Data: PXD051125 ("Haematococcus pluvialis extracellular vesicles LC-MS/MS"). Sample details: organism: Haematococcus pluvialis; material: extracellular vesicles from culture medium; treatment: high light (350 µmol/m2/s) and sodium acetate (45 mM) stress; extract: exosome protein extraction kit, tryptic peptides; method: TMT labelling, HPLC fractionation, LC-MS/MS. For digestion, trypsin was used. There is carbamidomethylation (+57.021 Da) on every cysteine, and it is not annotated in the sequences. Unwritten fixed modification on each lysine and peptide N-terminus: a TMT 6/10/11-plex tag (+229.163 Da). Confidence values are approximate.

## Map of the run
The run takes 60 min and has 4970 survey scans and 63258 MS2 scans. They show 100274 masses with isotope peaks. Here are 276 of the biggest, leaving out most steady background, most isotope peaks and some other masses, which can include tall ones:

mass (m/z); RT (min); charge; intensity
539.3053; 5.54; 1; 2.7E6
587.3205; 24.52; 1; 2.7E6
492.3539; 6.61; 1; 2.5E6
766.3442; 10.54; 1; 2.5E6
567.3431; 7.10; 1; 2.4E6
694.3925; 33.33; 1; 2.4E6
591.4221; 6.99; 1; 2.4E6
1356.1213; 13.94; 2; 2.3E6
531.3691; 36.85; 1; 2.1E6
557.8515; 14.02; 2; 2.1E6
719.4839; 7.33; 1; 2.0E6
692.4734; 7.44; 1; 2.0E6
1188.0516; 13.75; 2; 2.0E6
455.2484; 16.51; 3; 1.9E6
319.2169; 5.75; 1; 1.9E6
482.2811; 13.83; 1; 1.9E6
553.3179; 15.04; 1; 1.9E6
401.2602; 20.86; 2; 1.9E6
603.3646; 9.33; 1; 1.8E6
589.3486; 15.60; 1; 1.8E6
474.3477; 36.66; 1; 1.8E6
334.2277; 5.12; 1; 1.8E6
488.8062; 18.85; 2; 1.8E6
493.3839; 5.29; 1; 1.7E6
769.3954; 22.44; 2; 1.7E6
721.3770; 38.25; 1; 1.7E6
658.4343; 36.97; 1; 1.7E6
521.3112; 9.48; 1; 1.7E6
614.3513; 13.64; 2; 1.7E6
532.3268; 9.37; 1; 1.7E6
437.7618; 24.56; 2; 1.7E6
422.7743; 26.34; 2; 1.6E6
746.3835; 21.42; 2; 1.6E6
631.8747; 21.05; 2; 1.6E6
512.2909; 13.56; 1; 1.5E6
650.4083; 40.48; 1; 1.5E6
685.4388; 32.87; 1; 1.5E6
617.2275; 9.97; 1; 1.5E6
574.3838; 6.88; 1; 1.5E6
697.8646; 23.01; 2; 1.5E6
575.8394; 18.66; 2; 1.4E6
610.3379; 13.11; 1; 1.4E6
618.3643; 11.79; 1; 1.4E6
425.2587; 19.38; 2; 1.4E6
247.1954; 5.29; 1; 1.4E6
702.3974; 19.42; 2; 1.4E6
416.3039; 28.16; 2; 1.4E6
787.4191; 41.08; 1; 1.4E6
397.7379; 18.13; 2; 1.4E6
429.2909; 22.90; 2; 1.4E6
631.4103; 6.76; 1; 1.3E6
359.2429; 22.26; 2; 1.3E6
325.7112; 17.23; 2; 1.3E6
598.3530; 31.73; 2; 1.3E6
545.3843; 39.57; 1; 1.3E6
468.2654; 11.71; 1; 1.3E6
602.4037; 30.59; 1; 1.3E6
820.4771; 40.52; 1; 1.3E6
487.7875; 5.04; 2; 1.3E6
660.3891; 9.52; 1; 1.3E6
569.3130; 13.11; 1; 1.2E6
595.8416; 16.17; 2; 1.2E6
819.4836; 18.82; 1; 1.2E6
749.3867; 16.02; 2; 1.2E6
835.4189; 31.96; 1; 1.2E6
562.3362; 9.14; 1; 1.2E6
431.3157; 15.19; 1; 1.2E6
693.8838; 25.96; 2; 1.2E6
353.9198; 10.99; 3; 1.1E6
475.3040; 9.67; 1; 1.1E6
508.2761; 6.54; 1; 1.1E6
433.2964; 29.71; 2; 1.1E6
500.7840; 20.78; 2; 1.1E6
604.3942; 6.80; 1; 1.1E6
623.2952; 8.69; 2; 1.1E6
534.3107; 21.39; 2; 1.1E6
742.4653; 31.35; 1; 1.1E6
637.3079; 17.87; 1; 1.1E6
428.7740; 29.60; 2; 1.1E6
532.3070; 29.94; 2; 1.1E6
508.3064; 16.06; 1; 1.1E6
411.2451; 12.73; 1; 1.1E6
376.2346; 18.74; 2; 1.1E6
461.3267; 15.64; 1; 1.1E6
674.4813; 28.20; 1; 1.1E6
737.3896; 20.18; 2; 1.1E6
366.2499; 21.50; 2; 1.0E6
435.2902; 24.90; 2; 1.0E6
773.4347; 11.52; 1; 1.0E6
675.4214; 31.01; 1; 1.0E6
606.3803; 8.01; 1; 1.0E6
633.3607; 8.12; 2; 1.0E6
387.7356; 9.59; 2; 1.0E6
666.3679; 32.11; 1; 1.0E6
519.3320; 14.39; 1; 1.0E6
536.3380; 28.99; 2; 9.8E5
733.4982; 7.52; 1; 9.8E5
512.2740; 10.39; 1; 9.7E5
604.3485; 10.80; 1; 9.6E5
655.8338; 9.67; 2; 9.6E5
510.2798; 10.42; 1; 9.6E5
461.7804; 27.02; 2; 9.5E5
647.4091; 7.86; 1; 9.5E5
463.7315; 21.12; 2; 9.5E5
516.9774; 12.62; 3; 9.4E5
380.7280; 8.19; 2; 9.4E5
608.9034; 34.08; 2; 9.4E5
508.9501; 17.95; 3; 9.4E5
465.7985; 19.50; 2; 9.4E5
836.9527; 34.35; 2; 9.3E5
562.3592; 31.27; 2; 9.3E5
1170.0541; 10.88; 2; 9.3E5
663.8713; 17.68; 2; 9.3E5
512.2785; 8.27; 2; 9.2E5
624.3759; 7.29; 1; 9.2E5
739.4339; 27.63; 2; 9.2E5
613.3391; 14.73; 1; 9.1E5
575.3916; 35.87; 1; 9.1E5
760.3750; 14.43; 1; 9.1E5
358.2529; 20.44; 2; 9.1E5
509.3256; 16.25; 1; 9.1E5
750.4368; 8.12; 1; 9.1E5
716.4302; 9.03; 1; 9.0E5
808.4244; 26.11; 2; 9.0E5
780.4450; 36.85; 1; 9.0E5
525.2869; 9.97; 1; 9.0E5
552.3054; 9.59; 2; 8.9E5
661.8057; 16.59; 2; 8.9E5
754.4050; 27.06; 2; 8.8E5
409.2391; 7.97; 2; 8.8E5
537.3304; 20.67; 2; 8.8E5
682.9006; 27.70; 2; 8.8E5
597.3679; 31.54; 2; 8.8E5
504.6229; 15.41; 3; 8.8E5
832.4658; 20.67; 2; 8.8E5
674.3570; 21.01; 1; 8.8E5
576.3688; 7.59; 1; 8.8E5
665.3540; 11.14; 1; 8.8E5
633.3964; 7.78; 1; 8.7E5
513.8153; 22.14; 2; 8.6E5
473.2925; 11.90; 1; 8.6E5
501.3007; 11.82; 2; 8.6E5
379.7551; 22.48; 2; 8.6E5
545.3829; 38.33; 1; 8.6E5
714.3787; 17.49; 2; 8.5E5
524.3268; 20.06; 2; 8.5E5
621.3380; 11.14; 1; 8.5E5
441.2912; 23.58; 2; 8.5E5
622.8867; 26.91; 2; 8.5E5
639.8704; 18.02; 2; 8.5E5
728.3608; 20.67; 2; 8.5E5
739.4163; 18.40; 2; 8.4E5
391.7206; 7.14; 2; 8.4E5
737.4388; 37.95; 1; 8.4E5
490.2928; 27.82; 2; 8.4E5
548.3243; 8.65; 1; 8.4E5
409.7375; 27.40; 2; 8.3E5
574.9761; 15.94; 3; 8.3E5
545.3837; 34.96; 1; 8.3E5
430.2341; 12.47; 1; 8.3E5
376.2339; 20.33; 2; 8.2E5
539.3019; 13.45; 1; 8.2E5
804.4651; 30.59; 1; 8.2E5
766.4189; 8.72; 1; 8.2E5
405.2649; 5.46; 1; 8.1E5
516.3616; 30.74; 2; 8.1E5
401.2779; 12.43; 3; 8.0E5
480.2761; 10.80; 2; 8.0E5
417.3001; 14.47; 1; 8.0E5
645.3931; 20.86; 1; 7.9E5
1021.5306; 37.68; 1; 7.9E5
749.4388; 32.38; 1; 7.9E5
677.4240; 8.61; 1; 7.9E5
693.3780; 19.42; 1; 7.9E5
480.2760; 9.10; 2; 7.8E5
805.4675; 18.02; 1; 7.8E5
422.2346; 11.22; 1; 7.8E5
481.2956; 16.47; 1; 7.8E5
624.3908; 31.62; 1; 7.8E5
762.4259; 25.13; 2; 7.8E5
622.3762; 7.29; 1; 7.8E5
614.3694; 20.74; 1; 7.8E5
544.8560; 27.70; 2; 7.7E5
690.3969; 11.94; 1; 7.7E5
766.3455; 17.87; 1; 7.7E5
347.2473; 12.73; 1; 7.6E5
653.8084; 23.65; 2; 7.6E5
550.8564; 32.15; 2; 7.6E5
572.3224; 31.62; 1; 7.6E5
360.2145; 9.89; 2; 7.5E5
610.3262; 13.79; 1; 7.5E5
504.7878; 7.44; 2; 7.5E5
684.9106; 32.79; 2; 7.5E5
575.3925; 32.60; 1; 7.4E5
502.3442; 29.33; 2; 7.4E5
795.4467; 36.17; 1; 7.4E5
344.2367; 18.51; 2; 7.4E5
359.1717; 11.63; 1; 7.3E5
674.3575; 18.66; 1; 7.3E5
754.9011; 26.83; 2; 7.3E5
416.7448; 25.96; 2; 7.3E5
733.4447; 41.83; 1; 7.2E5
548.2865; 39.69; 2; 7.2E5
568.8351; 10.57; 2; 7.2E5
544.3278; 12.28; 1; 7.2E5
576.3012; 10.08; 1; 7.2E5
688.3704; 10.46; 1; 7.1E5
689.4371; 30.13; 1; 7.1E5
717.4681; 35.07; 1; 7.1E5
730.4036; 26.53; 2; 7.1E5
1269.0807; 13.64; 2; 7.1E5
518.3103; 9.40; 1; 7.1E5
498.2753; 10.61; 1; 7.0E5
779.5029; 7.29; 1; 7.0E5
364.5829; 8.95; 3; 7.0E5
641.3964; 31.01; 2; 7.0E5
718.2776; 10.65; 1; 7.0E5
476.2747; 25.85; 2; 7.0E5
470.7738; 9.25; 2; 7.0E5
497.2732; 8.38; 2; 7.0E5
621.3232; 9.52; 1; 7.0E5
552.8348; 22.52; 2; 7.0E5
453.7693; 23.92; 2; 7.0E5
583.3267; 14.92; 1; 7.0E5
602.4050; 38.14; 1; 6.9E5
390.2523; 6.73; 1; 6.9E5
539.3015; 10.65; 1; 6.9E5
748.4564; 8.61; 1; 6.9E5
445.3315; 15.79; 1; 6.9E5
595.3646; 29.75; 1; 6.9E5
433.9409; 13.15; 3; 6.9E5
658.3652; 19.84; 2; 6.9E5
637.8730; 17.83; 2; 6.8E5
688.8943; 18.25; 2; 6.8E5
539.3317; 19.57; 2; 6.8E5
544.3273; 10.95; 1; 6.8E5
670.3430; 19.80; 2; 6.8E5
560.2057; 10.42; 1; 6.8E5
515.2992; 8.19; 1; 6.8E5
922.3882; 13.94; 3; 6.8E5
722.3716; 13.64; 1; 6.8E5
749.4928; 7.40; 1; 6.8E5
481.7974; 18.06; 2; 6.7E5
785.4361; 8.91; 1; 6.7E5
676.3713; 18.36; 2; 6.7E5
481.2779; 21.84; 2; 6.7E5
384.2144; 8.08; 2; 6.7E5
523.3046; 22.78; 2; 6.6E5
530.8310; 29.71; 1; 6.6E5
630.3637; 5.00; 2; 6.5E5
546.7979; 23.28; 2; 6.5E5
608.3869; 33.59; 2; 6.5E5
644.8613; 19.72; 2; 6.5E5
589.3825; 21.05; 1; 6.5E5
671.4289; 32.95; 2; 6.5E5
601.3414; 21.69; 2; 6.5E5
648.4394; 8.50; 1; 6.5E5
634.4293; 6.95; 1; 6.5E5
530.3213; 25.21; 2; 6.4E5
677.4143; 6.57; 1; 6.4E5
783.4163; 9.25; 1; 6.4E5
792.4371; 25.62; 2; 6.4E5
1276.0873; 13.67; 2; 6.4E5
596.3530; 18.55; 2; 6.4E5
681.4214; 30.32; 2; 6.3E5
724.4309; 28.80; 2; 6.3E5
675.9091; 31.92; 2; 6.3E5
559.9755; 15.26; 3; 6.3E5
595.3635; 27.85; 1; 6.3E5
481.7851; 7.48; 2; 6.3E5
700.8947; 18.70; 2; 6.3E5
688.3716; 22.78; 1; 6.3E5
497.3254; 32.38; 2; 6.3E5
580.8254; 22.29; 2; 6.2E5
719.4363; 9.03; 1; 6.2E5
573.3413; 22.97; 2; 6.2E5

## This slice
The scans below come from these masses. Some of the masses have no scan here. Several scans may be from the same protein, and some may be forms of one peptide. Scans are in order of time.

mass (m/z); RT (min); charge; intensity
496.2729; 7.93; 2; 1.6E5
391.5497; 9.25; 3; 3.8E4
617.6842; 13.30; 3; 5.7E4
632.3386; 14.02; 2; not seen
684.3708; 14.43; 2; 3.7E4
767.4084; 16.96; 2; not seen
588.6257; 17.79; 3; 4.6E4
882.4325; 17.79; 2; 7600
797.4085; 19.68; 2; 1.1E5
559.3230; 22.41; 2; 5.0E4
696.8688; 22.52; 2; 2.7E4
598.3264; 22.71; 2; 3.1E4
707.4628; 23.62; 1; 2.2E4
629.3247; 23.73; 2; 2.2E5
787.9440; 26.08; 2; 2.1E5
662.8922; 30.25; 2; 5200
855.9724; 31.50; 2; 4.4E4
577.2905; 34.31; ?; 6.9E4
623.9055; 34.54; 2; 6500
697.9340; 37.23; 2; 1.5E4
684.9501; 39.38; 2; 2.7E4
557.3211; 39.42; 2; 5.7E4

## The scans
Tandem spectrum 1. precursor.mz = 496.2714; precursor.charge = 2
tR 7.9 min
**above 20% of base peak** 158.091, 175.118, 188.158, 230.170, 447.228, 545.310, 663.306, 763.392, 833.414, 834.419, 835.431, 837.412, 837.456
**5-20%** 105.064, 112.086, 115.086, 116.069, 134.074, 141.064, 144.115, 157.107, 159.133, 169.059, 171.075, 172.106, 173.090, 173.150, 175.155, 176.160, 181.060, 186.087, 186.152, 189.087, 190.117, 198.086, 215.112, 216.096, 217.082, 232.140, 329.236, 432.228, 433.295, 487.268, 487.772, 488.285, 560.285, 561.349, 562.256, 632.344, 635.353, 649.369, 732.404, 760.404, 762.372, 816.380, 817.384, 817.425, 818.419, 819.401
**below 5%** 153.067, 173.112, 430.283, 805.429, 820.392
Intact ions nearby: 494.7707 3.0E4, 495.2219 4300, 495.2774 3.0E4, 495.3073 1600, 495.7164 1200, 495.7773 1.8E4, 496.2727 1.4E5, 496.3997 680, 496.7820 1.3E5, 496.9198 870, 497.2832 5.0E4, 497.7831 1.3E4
Fragment ions:
- y1, 175.12
- y2, 232.14
- y4, 447.23
- y5, 562.26
- y6, 663.31
- b1, 329.24
- b2, 430.28
- b3, 545.31
- b4, 632.34
- b5, 760.40
- b6, 817.43
- y1-H2O, 157.11
- y1-NH3, 158.09
- y2-NH3, 215.11
- a5, 732.40
- prec-H2O^2, 487.27
- Imm-R-NH3, 112.09
- whole tag, 230.17
Best match: VTDSQGR, fairly confident

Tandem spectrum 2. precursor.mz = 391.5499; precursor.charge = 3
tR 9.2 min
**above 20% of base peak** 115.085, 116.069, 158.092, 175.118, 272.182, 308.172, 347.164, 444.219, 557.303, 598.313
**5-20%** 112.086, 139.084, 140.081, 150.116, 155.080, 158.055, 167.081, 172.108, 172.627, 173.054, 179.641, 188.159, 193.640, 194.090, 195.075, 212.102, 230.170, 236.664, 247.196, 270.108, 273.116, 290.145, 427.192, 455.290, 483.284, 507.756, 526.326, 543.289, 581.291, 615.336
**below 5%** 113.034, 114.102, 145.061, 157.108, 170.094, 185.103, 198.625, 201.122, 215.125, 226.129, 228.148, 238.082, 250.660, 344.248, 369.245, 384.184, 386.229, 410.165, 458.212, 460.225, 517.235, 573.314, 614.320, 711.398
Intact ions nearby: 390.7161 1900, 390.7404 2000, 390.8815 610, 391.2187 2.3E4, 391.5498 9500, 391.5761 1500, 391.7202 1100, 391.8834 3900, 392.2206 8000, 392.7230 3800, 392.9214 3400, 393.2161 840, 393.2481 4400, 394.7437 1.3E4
Fragment ions:
- y1, 175.12
- y2, 290.15
- y3, 347.16
- y4, 444.22
- y5, 557.30
- b1^2, 193.64
- b2^2, 250.66
- b3, 615.34
- b3^2, 308.17
- y1-H2O, 157.11
- y1-NH3, 158.09
- y2-NH3, 273.12
- y4-NH3, 427.19
- b2-NH3, 483.28
- b3-NH3, 598.31
- b4-NH3, 711.40
- GD-CO internal, 145.06
- PG internal, 155.08
- GD internal, 173.05
- PGD internal, 270.11
- Imm-R-NH3, 112.09
- whole tag, 230.17
Best match: RNDLPGDR as its M+1 isotope, confident

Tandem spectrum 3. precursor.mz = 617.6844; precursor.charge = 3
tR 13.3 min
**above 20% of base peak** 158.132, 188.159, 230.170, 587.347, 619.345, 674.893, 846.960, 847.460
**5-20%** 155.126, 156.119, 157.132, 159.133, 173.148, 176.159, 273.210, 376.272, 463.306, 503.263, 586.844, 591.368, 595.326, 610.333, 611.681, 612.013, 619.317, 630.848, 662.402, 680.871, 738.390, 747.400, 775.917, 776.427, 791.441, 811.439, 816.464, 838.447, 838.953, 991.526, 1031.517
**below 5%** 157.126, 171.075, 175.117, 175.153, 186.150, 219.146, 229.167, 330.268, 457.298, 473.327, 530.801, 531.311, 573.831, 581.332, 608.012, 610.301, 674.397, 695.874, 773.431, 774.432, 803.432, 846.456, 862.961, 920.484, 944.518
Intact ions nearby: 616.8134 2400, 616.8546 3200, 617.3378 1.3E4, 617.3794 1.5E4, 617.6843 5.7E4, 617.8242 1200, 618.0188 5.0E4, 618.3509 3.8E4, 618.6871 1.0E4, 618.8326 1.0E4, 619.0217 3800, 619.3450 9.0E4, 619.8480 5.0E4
Fragment ions:
- y1, 376.27
- y2, 463.31
- y3, 591.37
- y4, 662.40
- y5, 791.44
- y6, 920.48
- y7, 991.53
- y8^2, 674.89
- y10^2, 775.92
- b3, 503.26
- b6^2, 530.80
- b7^2, 595.33
- b8^2, 630.85
- b10^2, 738.39
- y5-H2O, 773.43
- a1, 273.21
- prec-H2O^3, 611.68
- prec-NH3^3, 612.01
- whole tag, 230.17
Best match: ASDKAEEAQSK, confident

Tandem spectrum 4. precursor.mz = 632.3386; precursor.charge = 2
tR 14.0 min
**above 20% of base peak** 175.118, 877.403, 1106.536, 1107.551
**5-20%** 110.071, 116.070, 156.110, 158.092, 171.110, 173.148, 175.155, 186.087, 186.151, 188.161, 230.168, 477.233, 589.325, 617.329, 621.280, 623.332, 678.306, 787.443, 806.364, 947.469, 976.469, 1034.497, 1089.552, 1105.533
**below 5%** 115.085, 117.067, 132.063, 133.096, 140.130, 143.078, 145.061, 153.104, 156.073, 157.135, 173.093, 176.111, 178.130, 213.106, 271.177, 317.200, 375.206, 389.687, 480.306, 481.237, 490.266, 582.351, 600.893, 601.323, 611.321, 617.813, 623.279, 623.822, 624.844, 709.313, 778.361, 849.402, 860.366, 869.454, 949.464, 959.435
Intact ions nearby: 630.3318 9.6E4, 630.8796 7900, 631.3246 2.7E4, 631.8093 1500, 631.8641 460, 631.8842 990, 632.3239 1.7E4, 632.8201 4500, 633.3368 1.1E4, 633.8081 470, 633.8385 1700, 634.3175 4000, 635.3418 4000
Fragment ions:
- y1, 175.12
- y8, 787.44
- y9, 947.47
- b1, 317.20
- b2, 477.23
- b4, 621.28
- b5, 678.31
- b6, 806.36
- b7, 877.40
- b8, 976.47
- b9, 1089.55
- y1-NH3, 158.09
- y2-NH3, 271.18
- b7-NH3, 860.37
- b8-NH3, 959.44
- a7, 849.40
- prec-H2O^2, 623.33
- prec-NH3^2, 623.82
- GS-CO internal, 117.07
- GS internal, 145.06
- GQ internal, 186.09
- whole tag, 230.17
Best match: SCGSGQAVLR, confident

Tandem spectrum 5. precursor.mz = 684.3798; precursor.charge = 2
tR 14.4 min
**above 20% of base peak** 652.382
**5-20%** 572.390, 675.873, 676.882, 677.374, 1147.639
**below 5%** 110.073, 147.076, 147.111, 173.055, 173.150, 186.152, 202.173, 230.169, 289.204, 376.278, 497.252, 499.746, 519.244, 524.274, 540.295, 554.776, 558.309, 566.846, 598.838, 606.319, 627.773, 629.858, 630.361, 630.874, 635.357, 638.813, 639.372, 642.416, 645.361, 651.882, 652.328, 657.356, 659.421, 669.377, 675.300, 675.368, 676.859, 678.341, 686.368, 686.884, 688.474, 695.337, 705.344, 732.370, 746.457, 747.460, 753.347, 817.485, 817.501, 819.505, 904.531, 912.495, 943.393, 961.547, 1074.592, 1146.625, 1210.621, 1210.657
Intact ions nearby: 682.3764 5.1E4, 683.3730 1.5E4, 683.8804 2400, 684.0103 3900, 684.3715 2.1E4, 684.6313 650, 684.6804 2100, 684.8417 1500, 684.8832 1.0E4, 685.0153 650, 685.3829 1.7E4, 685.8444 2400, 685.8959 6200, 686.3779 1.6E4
Fragment ions:
- y1, 376.28
- y3, 572.39
- y4, 659.42
- y5, 746.46
- y6, 817.50
- y7, 904.53
- b4-CH4SO, 558.31
- b6-CH4SO, 732.37
- a1, 289.20
- prec-CH4SO^2, 652.38
- prec-H2O^2, 675.37
- prec-NH3^2, 675.87
- whole tag, 230.17
Best match: SM(ox)SASSPVK, leaning

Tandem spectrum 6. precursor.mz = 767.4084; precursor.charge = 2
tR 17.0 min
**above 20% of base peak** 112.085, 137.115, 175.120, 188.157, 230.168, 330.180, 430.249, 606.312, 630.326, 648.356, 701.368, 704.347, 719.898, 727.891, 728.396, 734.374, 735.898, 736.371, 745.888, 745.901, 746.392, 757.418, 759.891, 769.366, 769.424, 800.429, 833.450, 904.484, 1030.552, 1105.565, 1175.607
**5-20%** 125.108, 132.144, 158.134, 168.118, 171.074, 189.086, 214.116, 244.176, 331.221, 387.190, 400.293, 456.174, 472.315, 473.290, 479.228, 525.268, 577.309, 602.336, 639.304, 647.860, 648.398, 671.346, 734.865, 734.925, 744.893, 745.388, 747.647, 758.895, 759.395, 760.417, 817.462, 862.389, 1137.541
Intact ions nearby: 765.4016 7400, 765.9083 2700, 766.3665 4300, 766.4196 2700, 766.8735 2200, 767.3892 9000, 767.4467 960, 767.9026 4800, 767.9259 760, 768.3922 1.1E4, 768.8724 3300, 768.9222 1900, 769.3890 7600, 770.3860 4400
Fragment ions:
- y1, 175.12
- y6, 606.31
- y7, 734.37
- y8, 833.45
- y9, 904.48
- y12, 1175.61
- b2, 430.25
- b4, 630.33
- b5, 701.37
- b6, 800.43
- y3-NH3, 330.18
- a1, 331.22
- a3, 473.29
- a4, 602.34
- prec-NH3^2, 758.90
- whole tag, 230.17
- prec-NH3^2 iso1, 759.40
- prec-NH3^2 iso2, 759.89
Best match: EAAEAVQTASTAR, confident

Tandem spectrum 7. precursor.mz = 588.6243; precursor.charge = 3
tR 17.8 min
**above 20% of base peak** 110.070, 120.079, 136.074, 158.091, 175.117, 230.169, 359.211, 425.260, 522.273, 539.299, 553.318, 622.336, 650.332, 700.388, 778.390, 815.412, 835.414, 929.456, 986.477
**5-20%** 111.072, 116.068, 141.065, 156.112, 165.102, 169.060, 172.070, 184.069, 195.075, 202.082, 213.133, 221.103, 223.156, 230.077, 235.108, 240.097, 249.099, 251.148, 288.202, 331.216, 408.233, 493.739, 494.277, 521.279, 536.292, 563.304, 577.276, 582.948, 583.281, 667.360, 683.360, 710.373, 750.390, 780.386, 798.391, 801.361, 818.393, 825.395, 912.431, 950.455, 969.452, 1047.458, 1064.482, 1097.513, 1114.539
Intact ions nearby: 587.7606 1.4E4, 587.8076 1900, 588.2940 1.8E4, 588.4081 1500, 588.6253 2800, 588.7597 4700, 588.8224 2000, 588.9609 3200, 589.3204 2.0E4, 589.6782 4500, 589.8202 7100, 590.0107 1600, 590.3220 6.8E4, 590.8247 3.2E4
Fragment ions:
- y1, 175.12
- y2, 288.20
- y3, 425.26
- y3^2, 213.13
- y4, 553.32
- y5, 700.39
- y6, 815.41
- y7, 929.46
- y8, 986.48
- y8^2, 493.74
- y9, 1114.54
- b1, 359.21
- b2, 522.27
- b3, 650.33
- b4, 778.39
- b5, 835.41
- b7, 1064.48
- y1-NH3, 158.09
- y3-NH3, 408.23
- y4-NH3, 536.29
- y5-NH3, 683.36
- y6-NH3, 798.39
- y7-NH3, 912.43
- y8-NH3, 969.45
- y9-NH3, 1097.51
- b5-NH3, 818.39
- b7-NH3, 1047.46
- a1, 331.22
- a2, 494.28
- a3, 622.34
- a4, 750.39
- prec-NH3^3, 582.95
- GN internal, 172.07
- ND-CO internal, 202.08
- HI-CO internal, 223.16
- ND internal, 230.08
- HI internal, 251.15
- Imm-H, 110.07
- Imm-F, 120.08
- Imm-Y, 136.07
- whole tag, 230.17
- Imm-H iso1, 111.07
- prec-NH3^3 iso1, 583.28
Best match: EYQQGNDFQHIR, confident

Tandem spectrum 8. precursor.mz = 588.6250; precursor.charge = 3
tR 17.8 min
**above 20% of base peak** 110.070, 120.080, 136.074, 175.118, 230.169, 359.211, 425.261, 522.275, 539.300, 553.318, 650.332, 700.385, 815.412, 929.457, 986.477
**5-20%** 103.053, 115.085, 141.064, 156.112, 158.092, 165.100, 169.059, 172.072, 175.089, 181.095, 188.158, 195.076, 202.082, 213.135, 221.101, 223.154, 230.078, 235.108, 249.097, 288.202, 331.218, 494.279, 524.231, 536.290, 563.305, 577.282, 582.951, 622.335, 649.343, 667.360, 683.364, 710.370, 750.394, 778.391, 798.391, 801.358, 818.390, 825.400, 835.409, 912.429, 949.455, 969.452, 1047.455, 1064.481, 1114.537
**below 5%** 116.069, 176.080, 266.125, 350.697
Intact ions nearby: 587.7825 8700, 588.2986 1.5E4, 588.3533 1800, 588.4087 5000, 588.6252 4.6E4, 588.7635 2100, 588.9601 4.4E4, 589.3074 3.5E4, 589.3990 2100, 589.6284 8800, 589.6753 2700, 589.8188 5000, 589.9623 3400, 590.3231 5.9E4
Same precursor as scan 7 and at about the same time. The peaks in common include that scan's y3, y3^2, y4, y5, y6, y7, y8 and y9.
Fragment ions:
- y1, 175.12
- y2, 288.20
- y3, 425.26
- y3^2, 213.14
- y4, 553.32
- y5, 700.39
- y5^2, 350.70
- y6, 815.41
- y7, 929.46
- y8, 986.48
- y9, 1114.54
- b1, 359.21
- b2, 522.28
- b3, 650.33
- b4, 778.39
- b5, 835.41
- b6, 949.46
- b7, 1064.48
- y1-NH3, 158.09
- y4-NH3, 536.29
- y5-NH3, 683.36
- y6-NH3, 798.39
- y7-NH3, 912.43
- y8-NH3, 969.45
- b5-NH3, 818.39
- b7-NH3, 1047.46
- a1, 331.22
- a2, 494.28
- a3, 622.34
- a4, 750.39
- prec-NH3^3, 582.95
- GN internal, 172.07
- ND-CO internal, 202.08
- ND internal, 230.08
- QH internal, 266.13
- Imm-H, 110.07
- Imm-F, 120.08
- Imm-Y, 136.07
- whole tag, 230.17
Best match: EYQQGNDFQHIR, confident

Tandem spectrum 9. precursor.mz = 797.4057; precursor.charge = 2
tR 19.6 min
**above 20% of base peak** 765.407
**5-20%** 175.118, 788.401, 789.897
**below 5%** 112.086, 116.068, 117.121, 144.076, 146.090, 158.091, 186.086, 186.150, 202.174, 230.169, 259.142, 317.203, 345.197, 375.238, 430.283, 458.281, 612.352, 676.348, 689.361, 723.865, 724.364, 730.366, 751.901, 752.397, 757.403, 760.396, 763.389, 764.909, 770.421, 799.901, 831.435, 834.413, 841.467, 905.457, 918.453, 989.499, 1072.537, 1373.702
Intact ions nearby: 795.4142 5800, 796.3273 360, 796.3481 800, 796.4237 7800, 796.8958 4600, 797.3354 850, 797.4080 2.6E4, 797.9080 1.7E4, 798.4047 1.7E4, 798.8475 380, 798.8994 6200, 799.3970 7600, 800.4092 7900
Fragment ions:
- y1, 175.12
- y3, 375.24
- y6, 689.36
- y7, 760.40
- y8, 831.44
- y9, 918.45
- y10, 989.50
- b1, 345.20
- b2, 458.28
- b4, 676.35
- b5, 763.39
- b6, 834.41
- b7, 905.46
- y1-NH3, 158.09
- y2-NH3, 259.14
- b4-CH4SO, 612.35
- b6-CH4SO, 770.42
- b9-H2O, 1072.54
- a1, 317.20
- a2, 430.28
- prec-CH4SO^2, 765.41
- prec-H2O^2, 788.40
- Imm-R-NH3, 112.09
- whole tag, 230.17
Best match: DLM(ox)ASAAGQEVTR, confident

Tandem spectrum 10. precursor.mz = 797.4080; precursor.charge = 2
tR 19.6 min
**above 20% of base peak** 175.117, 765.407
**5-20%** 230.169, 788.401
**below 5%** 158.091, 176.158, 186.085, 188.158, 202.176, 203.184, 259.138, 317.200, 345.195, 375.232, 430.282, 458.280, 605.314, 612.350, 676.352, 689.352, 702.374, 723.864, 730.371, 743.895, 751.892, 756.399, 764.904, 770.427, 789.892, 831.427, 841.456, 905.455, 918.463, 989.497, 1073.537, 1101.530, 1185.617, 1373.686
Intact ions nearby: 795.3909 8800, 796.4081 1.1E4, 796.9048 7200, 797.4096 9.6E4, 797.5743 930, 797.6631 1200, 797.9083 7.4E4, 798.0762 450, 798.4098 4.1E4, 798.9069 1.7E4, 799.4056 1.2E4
Same precursor as scan 9 and at about the same time. The peaks in common include that scan's b4, b7, y1, y3, y6, y8, y9 and y10.
Fragment ions:
- y1, 175.12
- y3, 375.23
- y6, 689.35
- y8, 831.43
- y9, 918.46
- y10, 989.50
- b1, 345.20
- b2, 458.28
- b3, 605.31
- b4, 676.35
- b7, 905.46
- y1-NH3, 158.09
- y2-NH3, 259.14
- y12-CH4SO, 1185.62
- b4-CH4SO, 612.35
- b7-CH4SO, 841.46
- a1, 317.20
- a2, 430.28
- prec-CH4SO^2, 765.41
- prec-H2O^2, 788.40
- whole tag, 230.17
Best match: DLM(ox)ASAAGQEVTR, confident

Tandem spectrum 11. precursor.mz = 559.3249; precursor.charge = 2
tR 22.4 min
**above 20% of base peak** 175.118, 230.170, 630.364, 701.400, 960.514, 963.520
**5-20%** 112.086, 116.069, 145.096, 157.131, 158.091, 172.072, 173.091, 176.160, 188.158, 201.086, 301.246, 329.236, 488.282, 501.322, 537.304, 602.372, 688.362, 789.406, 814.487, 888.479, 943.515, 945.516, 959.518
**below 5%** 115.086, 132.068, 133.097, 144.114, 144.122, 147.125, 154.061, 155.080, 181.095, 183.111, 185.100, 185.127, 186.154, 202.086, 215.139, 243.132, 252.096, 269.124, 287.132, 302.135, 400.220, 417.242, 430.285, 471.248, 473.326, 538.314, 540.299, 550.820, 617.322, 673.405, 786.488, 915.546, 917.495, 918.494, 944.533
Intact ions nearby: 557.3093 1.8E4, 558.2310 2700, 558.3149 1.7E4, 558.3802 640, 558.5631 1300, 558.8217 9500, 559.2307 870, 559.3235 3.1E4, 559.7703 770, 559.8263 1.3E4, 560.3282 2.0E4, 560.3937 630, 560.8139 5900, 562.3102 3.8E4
Fragment ions:
- y1, 175.12
- y3, 417.24
- y4, 488.28
- y5, 617.32
- y6, 688.36
- y7, 789.41
- b1, 329.24
- b2, 430.29
- b3, 501.32
- b4, 630.36
- b5, 701.40
- b6, 814.49
- b7, 943.52
- y1-NH3, 158.09
- y2-NH3, 287.13
- y3-NH3, 400.22
- y4-NH3, 471.25
- a1, 301.25
- a3, 473.33
- a4, 602.37
- a5, 673.41
- a6, 786.49
- TA-CO internal, 145.10
- TA-H2O internal, 155.08
- AL-CO internal, 157.13
- TA internal, 173.09
- AL internal, 185.13
- AE internal, 201.09
- LE-CO internal, 215.14
- LE internal, 243.13
- TAE internal, 302.14
- Imm-R-NH3, 112.09
- whole tag, 230.17
Best match: VTAEALER, fairly confident

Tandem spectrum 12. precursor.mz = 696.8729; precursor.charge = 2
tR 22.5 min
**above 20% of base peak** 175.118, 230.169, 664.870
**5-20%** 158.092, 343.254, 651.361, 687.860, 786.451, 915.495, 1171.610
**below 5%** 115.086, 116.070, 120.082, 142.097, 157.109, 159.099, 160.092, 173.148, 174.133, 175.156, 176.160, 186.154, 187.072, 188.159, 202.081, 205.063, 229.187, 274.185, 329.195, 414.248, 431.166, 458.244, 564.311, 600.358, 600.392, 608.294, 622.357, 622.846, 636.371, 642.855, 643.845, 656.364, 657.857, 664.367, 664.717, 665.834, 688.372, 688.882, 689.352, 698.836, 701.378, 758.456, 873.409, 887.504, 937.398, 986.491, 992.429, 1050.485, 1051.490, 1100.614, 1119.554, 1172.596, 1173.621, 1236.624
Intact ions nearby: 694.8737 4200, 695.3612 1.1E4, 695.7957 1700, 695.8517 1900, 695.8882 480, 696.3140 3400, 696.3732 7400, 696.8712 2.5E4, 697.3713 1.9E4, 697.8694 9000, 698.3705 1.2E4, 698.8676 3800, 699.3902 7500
Fragment ions:
- y1, 175.12
- y2, 274.19
- y9, 937.40
- y10, 1050.49
- b1, 343.25
- b4, 600.39
- b6, 786.45
- b7, 915.50
- b9, 1119.55
- y1-H2O, 157.11
- y1-NH3, 158.09
- y9-CH4SO, 873.41
- y10-CH4SO, 986.49
- a6, 758.46
- a7, 887.50
- prec-CH4SO^2, 664.87
- prec-H2O^2, 687.86
- SGG internal, 202.08
- whole tag, 230.17
- y10 iso1, 1051.49
Best match: IISGGEEGM(ox)VR, confident

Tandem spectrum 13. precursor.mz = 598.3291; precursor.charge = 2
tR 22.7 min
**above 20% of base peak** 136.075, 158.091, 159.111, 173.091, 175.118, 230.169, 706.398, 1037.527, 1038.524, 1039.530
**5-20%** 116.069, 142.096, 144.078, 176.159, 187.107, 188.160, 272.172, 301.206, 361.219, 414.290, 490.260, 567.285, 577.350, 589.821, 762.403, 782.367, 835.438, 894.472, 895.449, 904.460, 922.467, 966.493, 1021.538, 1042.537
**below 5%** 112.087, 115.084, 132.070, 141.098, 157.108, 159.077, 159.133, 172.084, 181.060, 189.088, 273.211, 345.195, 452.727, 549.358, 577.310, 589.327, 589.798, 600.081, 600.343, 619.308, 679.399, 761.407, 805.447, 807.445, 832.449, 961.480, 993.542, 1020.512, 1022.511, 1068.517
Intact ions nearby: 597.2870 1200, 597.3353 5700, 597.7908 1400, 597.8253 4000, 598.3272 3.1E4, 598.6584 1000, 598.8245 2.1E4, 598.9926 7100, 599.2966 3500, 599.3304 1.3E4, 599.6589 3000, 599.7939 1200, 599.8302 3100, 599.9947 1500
Fragment ions:
- y1, 175.12
- y3, 361.22
- y4, 490.26
- y5, 619.31
- y6, 782.37
- y7, 895.45
- b1, 301.21
- b2, 414.29
- b3, 577.35
- b4, 706.40
- b5, 835.44
- b6, 922.47
- b7, 1021.54
- y1-H2O, 157.11
- y1-NH3, 158.09
- b6-H2O, 904.46
- a1, 273.21
- a3, 549.36
- a5, 807.45
- a6, 894.47
- a7, 993.54
- prec-H2O^2, 589.33
- prec-NH3^2, 589.82
- SV-CO internal, 159.11
- SV internal, 187.11
- Imm-R-NH3, 112.09
- Imm-Y, 136.08
- whole tag, 230.17
Best match: ALYEESVR, confident

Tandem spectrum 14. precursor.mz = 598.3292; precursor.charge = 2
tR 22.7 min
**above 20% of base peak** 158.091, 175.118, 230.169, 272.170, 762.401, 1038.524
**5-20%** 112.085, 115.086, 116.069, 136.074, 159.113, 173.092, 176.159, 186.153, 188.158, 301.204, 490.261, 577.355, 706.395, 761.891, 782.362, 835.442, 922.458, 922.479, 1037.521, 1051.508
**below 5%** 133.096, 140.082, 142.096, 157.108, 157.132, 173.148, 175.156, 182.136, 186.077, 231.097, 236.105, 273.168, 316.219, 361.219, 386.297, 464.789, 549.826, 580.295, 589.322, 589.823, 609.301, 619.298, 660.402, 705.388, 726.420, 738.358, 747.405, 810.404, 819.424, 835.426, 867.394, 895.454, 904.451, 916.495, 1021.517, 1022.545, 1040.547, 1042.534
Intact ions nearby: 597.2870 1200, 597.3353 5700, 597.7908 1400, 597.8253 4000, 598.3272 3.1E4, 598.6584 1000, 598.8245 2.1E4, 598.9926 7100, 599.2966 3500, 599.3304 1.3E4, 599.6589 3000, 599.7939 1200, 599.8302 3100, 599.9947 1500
Same precursor as scan 13 and at about the same time. Shared peaks include scan 13's b5, b6, y1, y3, y4, y5, y6 and y7.
Fragment ions:
- y1, 175.12
- y3, 361.22
- y4, 490.26
- y5, 619.30
- y6, 782.36
- y7, 895.45
- b1, 301.20
- b3, 577.36
- b4, 706.40
- b5, 835.44
- b6, 922.48
- y1-H2O, 157.11
- y1-NH3, 158.09
- b6-H2O, 904.45
- a2, 386.30
- prec-H2O^2, 589.32
- prec-NH3^2, 589.82
- Imm-R-NH3, 112.09
- Imm-Y, 136.07
- whole tag, 230.17
Best match: ALYEESVR, confident

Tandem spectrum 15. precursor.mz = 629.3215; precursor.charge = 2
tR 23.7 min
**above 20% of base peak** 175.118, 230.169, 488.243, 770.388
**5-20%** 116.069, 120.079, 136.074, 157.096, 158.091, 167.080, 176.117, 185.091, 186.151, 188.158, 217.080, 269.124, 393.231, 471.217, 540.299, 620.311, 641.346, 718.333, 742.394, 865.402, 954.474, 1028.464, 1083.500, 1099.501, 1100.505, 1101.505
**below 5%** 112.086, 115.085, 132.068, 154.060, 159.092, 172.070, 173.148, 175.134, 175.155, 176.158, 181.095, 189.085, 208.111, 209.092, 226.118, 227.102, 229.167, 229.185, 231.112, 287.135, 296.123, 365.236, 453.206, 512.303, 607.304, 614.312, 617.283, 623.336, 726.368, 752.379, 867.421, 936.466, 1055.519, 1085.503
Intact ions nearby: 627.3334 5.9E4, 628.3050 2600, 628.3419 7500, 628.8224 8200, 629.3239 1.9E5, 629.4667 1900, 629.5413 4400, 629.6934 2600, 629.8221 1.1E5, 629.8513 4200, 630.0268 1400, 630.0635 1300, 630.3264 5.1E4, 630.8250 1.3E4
Fragment ions:
- y1, 175.12
- y4, 488.24
- y5, 617.28
- y6, 718.33
- y7, 865.40
- b1, 393.23
- b2, 540.30
- b3, 641.35
- b4, 770.39
- b6, 954.47
- y1-NH3, 158.09
- y2-NH3, 287.14
- y4-NH3, 471.22
- b3-H2O, 623.34
- b4-H2O, 752.38
- b6-H2O, 936.47
- a1, 365.24
- a2, 512.30
- a4, 742.39
- prec-H2O^2, 620.31
- PS-CO internal, 157.10
- PS-H2O internal, 167.08
- PS internal, 185.09
- SE-CO internal, 189.09
- EP-H2O internal, 209.09
- SE internal, 217.08
- EP internal, 227.10
- Imm-R-NH3, 112.09
- Imm-F, 120.08
- Imm-Y, 136.07
- whole tag, 230.17
Best match: YFTEPSER, confident

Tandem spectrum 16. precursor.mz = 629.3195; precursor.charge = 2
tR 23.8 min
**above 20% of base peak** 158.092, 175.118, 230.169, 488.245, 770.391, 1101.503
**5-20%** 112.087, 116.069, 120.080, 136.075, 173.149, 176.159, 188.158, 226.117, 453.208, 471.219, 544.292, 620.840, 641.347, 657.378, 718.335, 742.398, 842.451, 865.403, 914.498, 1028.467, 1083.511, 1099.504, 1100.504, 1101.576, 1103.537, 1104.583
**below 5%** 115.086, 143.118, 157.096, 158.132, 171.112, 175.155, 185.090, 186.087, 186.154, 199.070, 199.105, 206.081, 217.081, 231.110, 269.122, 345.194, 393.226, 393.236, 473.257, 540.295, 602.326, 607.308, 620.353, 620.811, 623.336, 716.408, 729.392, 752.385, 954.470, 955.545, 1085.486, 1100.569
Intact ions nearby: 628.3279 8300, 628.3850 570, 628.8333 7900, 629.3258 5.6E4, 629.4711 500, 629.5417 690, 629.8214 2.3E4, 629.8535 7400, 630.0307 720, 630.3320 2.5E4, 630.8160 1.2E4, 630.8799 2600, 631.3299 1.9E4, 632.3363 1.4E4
The same precursor as scan 15 and at about the same time. The peaks in common include that scan's b2, b3, b4, b6, y1, y4, y6 and y7.
Fragment ions:
- y1, 175.12
- y4, 488.25
- y6, 718.34
- y7, 865.40
- b1, 393.24
- b2, 540.30
- b3, 641.35
- b4, 770.39
- b6, 954.47
- b7, 1083.51
- y1-NH3, 158.09
- y4-NH3, 471.22
- b3-H2O, 623.34
- b4-H2O, 752.39
- a4, 742.40
- prec-NH3^2, 620.81
- PS-CO internal, 157.10
- PS internal, 185.09
- SE-H2O internal, 199.07
- SE internal, 217.08
- Imm-R-NH3, 112.09
- Imm-F, 120.08
- Imm-Y, 136.08
- whole tag, 230.17
Best match: YFTEPSER, fairly confident

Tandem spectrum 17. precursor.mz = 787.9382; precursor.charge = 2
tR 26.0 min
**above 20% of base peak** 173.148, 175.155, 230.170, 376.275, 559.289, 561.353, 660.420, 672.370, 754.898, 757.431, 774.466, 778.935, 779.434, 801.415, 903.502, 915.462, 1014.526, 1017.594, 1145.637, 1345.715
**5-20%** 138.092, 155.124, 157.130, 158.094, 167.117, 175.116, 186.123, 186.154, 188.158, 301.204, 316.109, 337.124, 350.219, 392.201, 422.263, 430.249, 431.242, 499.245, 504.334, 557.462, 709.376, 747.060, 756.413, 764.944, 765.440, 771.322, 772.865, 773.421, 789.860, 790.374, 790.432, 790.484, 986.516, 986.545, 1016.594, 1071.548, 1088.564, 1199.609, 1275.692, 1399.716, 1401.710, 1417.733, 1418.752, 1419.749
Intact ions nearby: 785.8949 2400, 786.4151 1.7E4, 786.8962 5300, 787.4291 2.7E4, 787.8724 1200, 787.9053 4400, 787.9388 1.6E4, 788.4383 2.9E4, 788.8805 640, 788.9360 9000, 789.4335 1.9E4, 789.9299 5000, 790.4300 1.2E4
Fragment ions:
- y1, 376.28
- y2, 504.33
- y3, 561.35
- y4, 660.42
- y5, 774.47
- y6, 903.50
- y7, 1016.59
- y8, 1145.64
- b1, 301.20
- b2, 430.25
- b3, 559.29
- b4, 672.37
- b5, 801.42
- b6, 915.46
- b7, 1014.53
- b8, 1071.55
- b9, 1199.61
- y5-NH3, 757.43
- a5, 773.42
- prec-H2O^2, 778.94
- prec-NH3^2, 779.43
- whole tag, 230.17
Best match: AEELENVGQK, confident

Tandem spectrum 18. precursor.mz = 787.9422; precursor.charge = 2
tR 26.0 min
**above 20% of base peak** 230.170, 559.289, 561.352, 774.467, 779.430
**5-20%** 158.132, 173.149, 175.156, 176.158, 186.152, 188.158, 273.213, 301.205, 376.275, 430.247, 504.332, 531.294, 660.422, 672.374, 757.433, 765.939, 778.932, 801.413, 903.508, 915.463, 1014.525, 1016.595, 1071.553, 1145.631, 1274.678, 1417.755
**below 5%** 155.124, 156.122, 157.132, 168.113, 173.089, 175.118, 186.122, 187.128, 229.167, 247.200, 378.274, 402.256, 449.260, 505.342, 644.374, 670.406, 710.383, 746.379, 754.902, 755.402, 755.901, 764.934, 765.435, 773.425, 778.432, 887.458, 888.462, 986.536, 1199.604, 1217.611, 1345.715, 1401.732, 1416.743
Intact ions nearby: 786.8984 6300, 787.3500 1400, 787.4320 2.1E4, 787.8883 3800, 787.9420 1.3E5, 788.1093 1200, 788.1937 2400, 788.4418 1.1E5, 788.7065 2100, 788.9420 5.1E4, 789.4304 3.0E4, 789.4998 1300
Same precursor as scan 17 and at about the same time. The peaks in common include that scan's y1, y2, y3, y4, y5, y6, y7 and y8.
Fragment ions:
- y1, 376.28
- y2, 504.33
- y3, 561.35
- y4, 660.42
- y5, 774.47
- y6, 903.51
- y7, 1016.60
- y8, 1145.63
- y9, 1274.68
- b1, 301.21
- b2, 430.25
- b3, 559.29
- b4, 672.37
- b5, 801.41
- b6, 915.46
- b7, 1014.53
- b8, 1071.55
- b9, 1199.60
- y5-NH3, 757.43
- a1, 273.21
- a2, 402.26
- a3, 531.29
- a4, 644.37
- a5, 773.43
- a6, 887.46
- a7, 986.54
- prec-H2O^2, 778.93
- prec-NH3^2, 779.43
- whole tag, 230.17
Best match: AEELENVGQK, confident

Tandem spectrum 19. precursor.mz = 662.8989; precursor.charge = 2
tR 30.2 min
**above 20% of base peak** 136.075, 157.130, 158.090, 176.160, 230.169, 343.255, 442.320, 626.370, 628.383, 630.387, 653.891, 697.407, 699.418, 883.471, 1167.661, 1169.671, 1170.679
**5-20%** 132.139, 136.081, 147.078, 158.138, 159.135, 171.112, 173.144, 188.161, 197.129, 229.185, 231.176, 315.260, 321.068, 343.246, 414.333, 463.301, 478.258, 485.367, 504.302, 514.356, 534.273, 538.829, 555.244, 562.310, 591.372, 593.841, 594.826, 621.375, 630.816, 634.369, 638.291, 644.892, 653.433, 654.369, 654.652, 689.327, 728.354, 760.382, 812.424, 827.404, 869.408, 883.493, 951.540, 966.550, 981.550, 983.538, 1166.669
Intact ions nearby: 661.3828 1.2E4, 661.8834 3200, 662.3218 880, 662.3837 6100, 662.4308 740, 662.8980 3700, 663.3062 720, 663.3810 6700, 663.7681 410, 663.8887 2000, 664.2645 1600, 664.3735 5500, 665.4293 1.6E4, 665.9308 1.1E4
Fragment ions:
- y2, 463.30
- y3, 626.37
- y4, 697.41
- y5, 812.42
- y6, 883.47
- b1, 343.26
- b2, 442.32
- b4, 628.38
- b5, 699.42
- a1, 315.26
- a2, 414.33
- a3, 485.37
- prec-H2O^2, 653.89
- prec-NH3^2, 654.37
- Imm-Y, 136.08
- whole tag, 230.17
Best match: LVADAYSK, confident

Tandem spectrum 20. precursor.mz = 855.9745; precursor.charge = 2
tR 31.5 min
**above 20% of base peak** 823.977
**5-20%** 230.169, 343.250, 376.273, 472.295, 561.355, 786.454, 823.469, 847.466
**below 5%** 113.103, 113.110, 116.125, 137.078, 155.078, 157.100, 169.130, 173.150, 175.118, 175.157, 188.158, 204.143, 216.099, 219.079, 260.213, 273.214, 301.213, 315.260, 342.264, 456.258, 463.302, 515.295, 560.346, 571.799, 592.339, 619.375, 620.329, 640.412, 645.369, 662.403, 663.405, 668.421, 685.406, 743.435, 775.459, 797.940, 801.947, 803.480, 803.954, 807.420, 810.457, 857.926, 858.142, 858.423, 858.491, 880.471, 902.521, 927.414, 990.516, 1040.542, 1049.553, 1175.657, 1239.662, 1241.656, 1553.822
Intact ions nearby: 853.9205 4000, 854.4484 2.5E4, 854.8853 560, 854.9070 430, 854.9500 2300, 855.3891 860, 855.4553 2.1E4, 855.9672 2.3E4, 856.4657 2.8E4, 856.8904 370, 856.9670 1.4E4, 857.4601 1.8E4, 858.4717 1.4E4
Fragment ions:
- y1, 376.27
- y3, 561.36
- y4, 662.40
- y6, 880.47
- y8^2, 571.80
- y9, 1239.66
- y9^2, 620.33
- b1, 343.25
- b2, 472.30
- b4, 668.42
- b6, 902.52
- b7, 1049.55
- y4-NH3, 645.37
- y9-CH4SO, 1175.66
- a1, 315.26
- prec-CH4SO^2, 823.98
- prec-NH3^2, 847.47
- whole tag, 230.17
Best match: LEPVYAM(ox)TANK, confident

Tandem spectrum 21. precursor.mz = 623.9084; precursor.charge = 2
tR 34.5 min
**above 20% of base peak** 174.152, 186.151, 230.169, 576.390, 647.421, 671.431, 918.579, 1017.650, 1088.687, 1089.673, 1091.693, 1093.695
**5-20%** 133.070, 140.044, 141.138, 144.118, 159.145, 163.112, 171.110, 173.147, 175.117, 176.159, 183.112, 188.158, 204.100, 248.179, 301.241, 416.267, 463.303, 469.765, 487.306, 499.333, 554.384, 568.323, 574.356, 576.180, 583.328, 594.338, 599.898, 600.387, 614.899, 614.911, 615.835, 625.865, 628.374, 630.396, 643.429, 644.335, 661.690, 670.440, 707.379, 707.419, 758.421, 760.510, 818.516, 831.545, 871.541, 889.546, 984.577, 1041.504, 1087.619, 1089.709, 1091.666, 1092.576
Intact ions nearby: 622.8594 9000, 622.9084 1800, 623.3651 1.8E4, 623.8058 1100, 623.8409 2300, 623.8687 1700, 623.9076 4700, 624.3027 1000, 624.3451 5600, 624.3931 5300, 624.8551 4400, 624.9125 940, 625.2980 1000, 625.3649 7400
Fragment ions:
- y2, 463.30
- y3, 576.39
- y4, 647.42
- y5, 760.51
- y6, 831.55
- y7, 918.58
- b2, 416.27
- b3, 487.31
- b4, 600.39
- b5, 671.43
- b7, 871.54
- y4-NH3, 630.40
- a1, 301.24
- a5, 643.43
- prec-H2O^2, 614.91
- whole tag, 230.17
Best match: VSAIALSK, confident

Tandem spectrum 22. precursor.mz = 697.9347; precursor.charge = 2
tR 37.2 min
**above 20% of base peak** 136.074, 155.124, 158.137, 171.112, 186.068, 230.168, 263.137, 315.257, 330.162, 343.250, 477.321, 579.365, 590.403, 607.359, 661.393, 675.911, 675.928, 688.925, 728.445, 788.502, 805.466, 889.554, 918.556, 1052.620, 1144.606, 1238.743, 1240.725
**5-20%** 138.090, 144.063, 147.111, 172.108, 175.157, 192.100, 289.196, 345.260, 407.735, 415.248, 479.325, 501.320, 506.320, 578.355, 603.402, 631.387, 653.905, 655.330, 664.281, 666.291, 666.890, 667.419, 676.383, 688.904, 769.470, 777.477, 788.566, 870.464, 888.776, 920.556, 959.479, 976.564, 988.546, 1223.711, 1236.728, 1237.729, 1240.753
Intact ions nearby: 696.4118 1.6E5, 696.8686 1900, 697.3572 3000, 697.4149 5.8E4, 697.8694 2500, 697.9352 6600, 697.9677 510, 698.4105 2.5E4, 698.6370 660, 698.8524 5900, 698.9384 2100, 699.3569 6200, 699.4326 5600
Fragment ions:
- y2, 477.32
- y3, 590.40
- y5, 788.50
- y6, 889.55
- y7, 1052.62
- b1, 343.25
- b2, 506.32
- b3, 607.36
- b5, 805.47
- b6, 918.56
- a1, 315.26
- a3, 579.37
- prec-H2O^2, 688.93
- Imm-Y, 136.07
- whole tag, 230.17
Best match: LYTPTLTK, fairly confident

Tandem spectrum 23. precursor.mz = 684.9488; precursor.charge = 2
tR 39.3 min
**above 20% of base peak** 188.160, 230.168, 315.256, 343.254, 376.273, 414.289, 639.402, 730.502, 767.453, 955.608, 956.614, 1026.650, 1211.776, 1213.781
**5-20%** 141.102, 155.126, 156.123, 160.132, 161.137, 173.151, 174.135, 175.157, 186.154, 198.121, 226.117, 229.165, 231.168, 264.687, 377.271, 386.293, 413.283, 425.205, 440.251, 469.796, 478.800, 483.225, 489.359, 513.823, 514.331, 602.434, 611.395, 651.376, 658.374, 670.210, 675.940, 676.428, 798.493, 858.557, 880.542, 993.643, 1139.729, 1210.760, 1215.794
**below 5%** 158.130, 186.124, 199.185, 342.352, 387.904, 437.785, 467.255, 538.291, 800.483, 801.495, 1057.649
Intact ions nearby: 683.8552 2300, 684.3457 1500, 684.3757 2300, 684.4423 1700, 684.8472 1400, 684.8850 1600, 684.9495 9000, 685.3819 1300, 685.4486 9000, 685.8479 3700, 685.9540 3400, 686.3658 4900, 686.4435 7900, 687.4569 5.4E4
Fragment ions:
- y1, 376.27
- y2, 489.36
- y3, 602.43
- y4, 730.50
- y5, 858.56
- y6, 955.61
- y7, 1026.65
- y7^2, 513.82
- b1, 343.25
- b2, 414.29
- b4, 639.40
- b5, 767.45
- b6, 880.54
- b7, 993.64
- y6-NH3^2, 469.80
- a1, 315.26
- a2, 386.29
- prec-H2O^2, 675.94
- prec-NH3^2, 676.43
- PQ-CO internal, 198.12
- PQ internal, 226.12
- whole tag, 230.17
- y6 iso1, 956.61
Best match: IAPQQLLK, confident

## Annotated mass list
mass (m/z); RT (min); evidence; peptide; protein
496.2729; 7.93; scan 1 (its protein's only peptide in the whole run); VTDSQGR; Clp ATPase C-terminal domain-containing protein (A0A699ZS50) (rests on one peptide)
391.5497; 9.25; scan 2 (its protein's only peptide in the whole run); RNDLPGDR as its M+1 isotope; Spliceosome-associated protein 130 B isoform C (A0A699YQB4) (rests on one peptide)
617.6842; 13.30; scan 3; ASDKAEEAQSK; Eukaryotic translation initiation factor 3 subunit 10 (A0A699Z2C9)
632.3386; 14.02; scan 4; SCGSGQAVLR; VOC domain-containing protein (A0A699YLY4)
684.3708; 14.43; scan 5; SM(ox)SASSPVK (uncertain); Eukaryotic translation initiation factor 3 subunit 10 (A0A699Z2C9), if the peptide is right
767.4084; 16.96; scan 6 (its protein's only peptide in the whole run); EAAEAVQTASTAR; Uncharacterized protein (A0A699ZKL3) (rests on one peptide)
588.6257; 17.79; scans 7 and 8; EYQQGNDFQHIR; VOC domain-containing protein (A0A699YLY4)
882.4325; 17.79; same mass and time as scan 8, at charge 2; EYQQGNDFQHIR; VOC domain-containing protein (A0A699YLY4)
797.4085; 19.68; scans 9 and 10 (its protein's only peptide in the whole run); DLM(ox)ASAAGQEVTR; indole-3-glycerol-phosphate synthase (A0A699ZUE3) (rests on one peptide)
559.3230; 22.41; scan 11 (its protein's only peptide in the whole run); VTAEALER; N-acetyltransferase domain-containing protein (A0A6A0ABT6) (rests on one peptide)
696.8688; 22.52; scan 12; IISGGEEGM(ox)VR; Cilia- and flagella-associated protein 52 (A0A699YXT5)
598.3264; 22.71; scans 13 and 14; ALYEESVR; a variant or close relative of Eukaryotic translation initiation factor 3 subunit 10 (A0A699Z2C9)
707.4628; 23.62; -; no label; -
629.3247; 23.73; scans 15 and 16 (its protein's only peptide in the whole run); YFTEPSER; Cyanobacterial aminoacyl-tRNA synthetase CAAD domain-containing protein (A0A699YXN3) (rests on one peptide)
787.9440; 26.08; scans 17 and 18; AEELENVGQK; Eukaryotic translation initiation factor 3 subunit 10 (A0A699Z2C9)
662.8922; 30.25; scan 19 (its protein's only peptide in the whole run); LVADAYSK; Uncharacterized protein (A0A699YXV8) (rests on one peptide)
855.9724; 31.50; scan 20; LEPVYAM(ox)TANK; Eukaryotic translation initiation factor 3 subunit 10 (A0A699Z2C9)
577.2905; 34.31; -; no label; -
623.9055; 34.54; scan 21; VSAIALSK; Cilia- and flagella-associated protein 52 (A0A699YXT5)
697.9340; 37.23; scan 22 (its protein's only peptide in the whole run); LYTPTLTK; DNA-directed RNA polymerase (A0A2K9YRX0) (rests on one peptide)
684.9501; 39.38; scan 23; IAPQQLLK; Fucosyltransferase (A0A699YTU2)
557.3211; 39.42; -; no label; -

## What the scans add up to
- Scans 3, 13, 14, 17, 18 and 20: 4 peptides of Eukaryotic translation initiation factor 3 subunit 10 (HaLaN_11983, A0A699Z2C9, Haematococcus lacustris) or of its close relatives. Scan 5 may belong here too.
- Scans 4, 7 and 8: 2 peptides of VOC domain-containing protein (HaLaN_06459, A0A699YLY4, Haematococcus lacustris). These scans cover residues 23-34 and 128-137 of its 258 residues.
- Scans 12 and 21: 2 peptides of Cilia- and flagella-associated protein 52 (HaLaN_09977, A0A699YXT5, Haematococcus lacustris). These scans cover residues 23-30 and 378-388 of its 571 residues.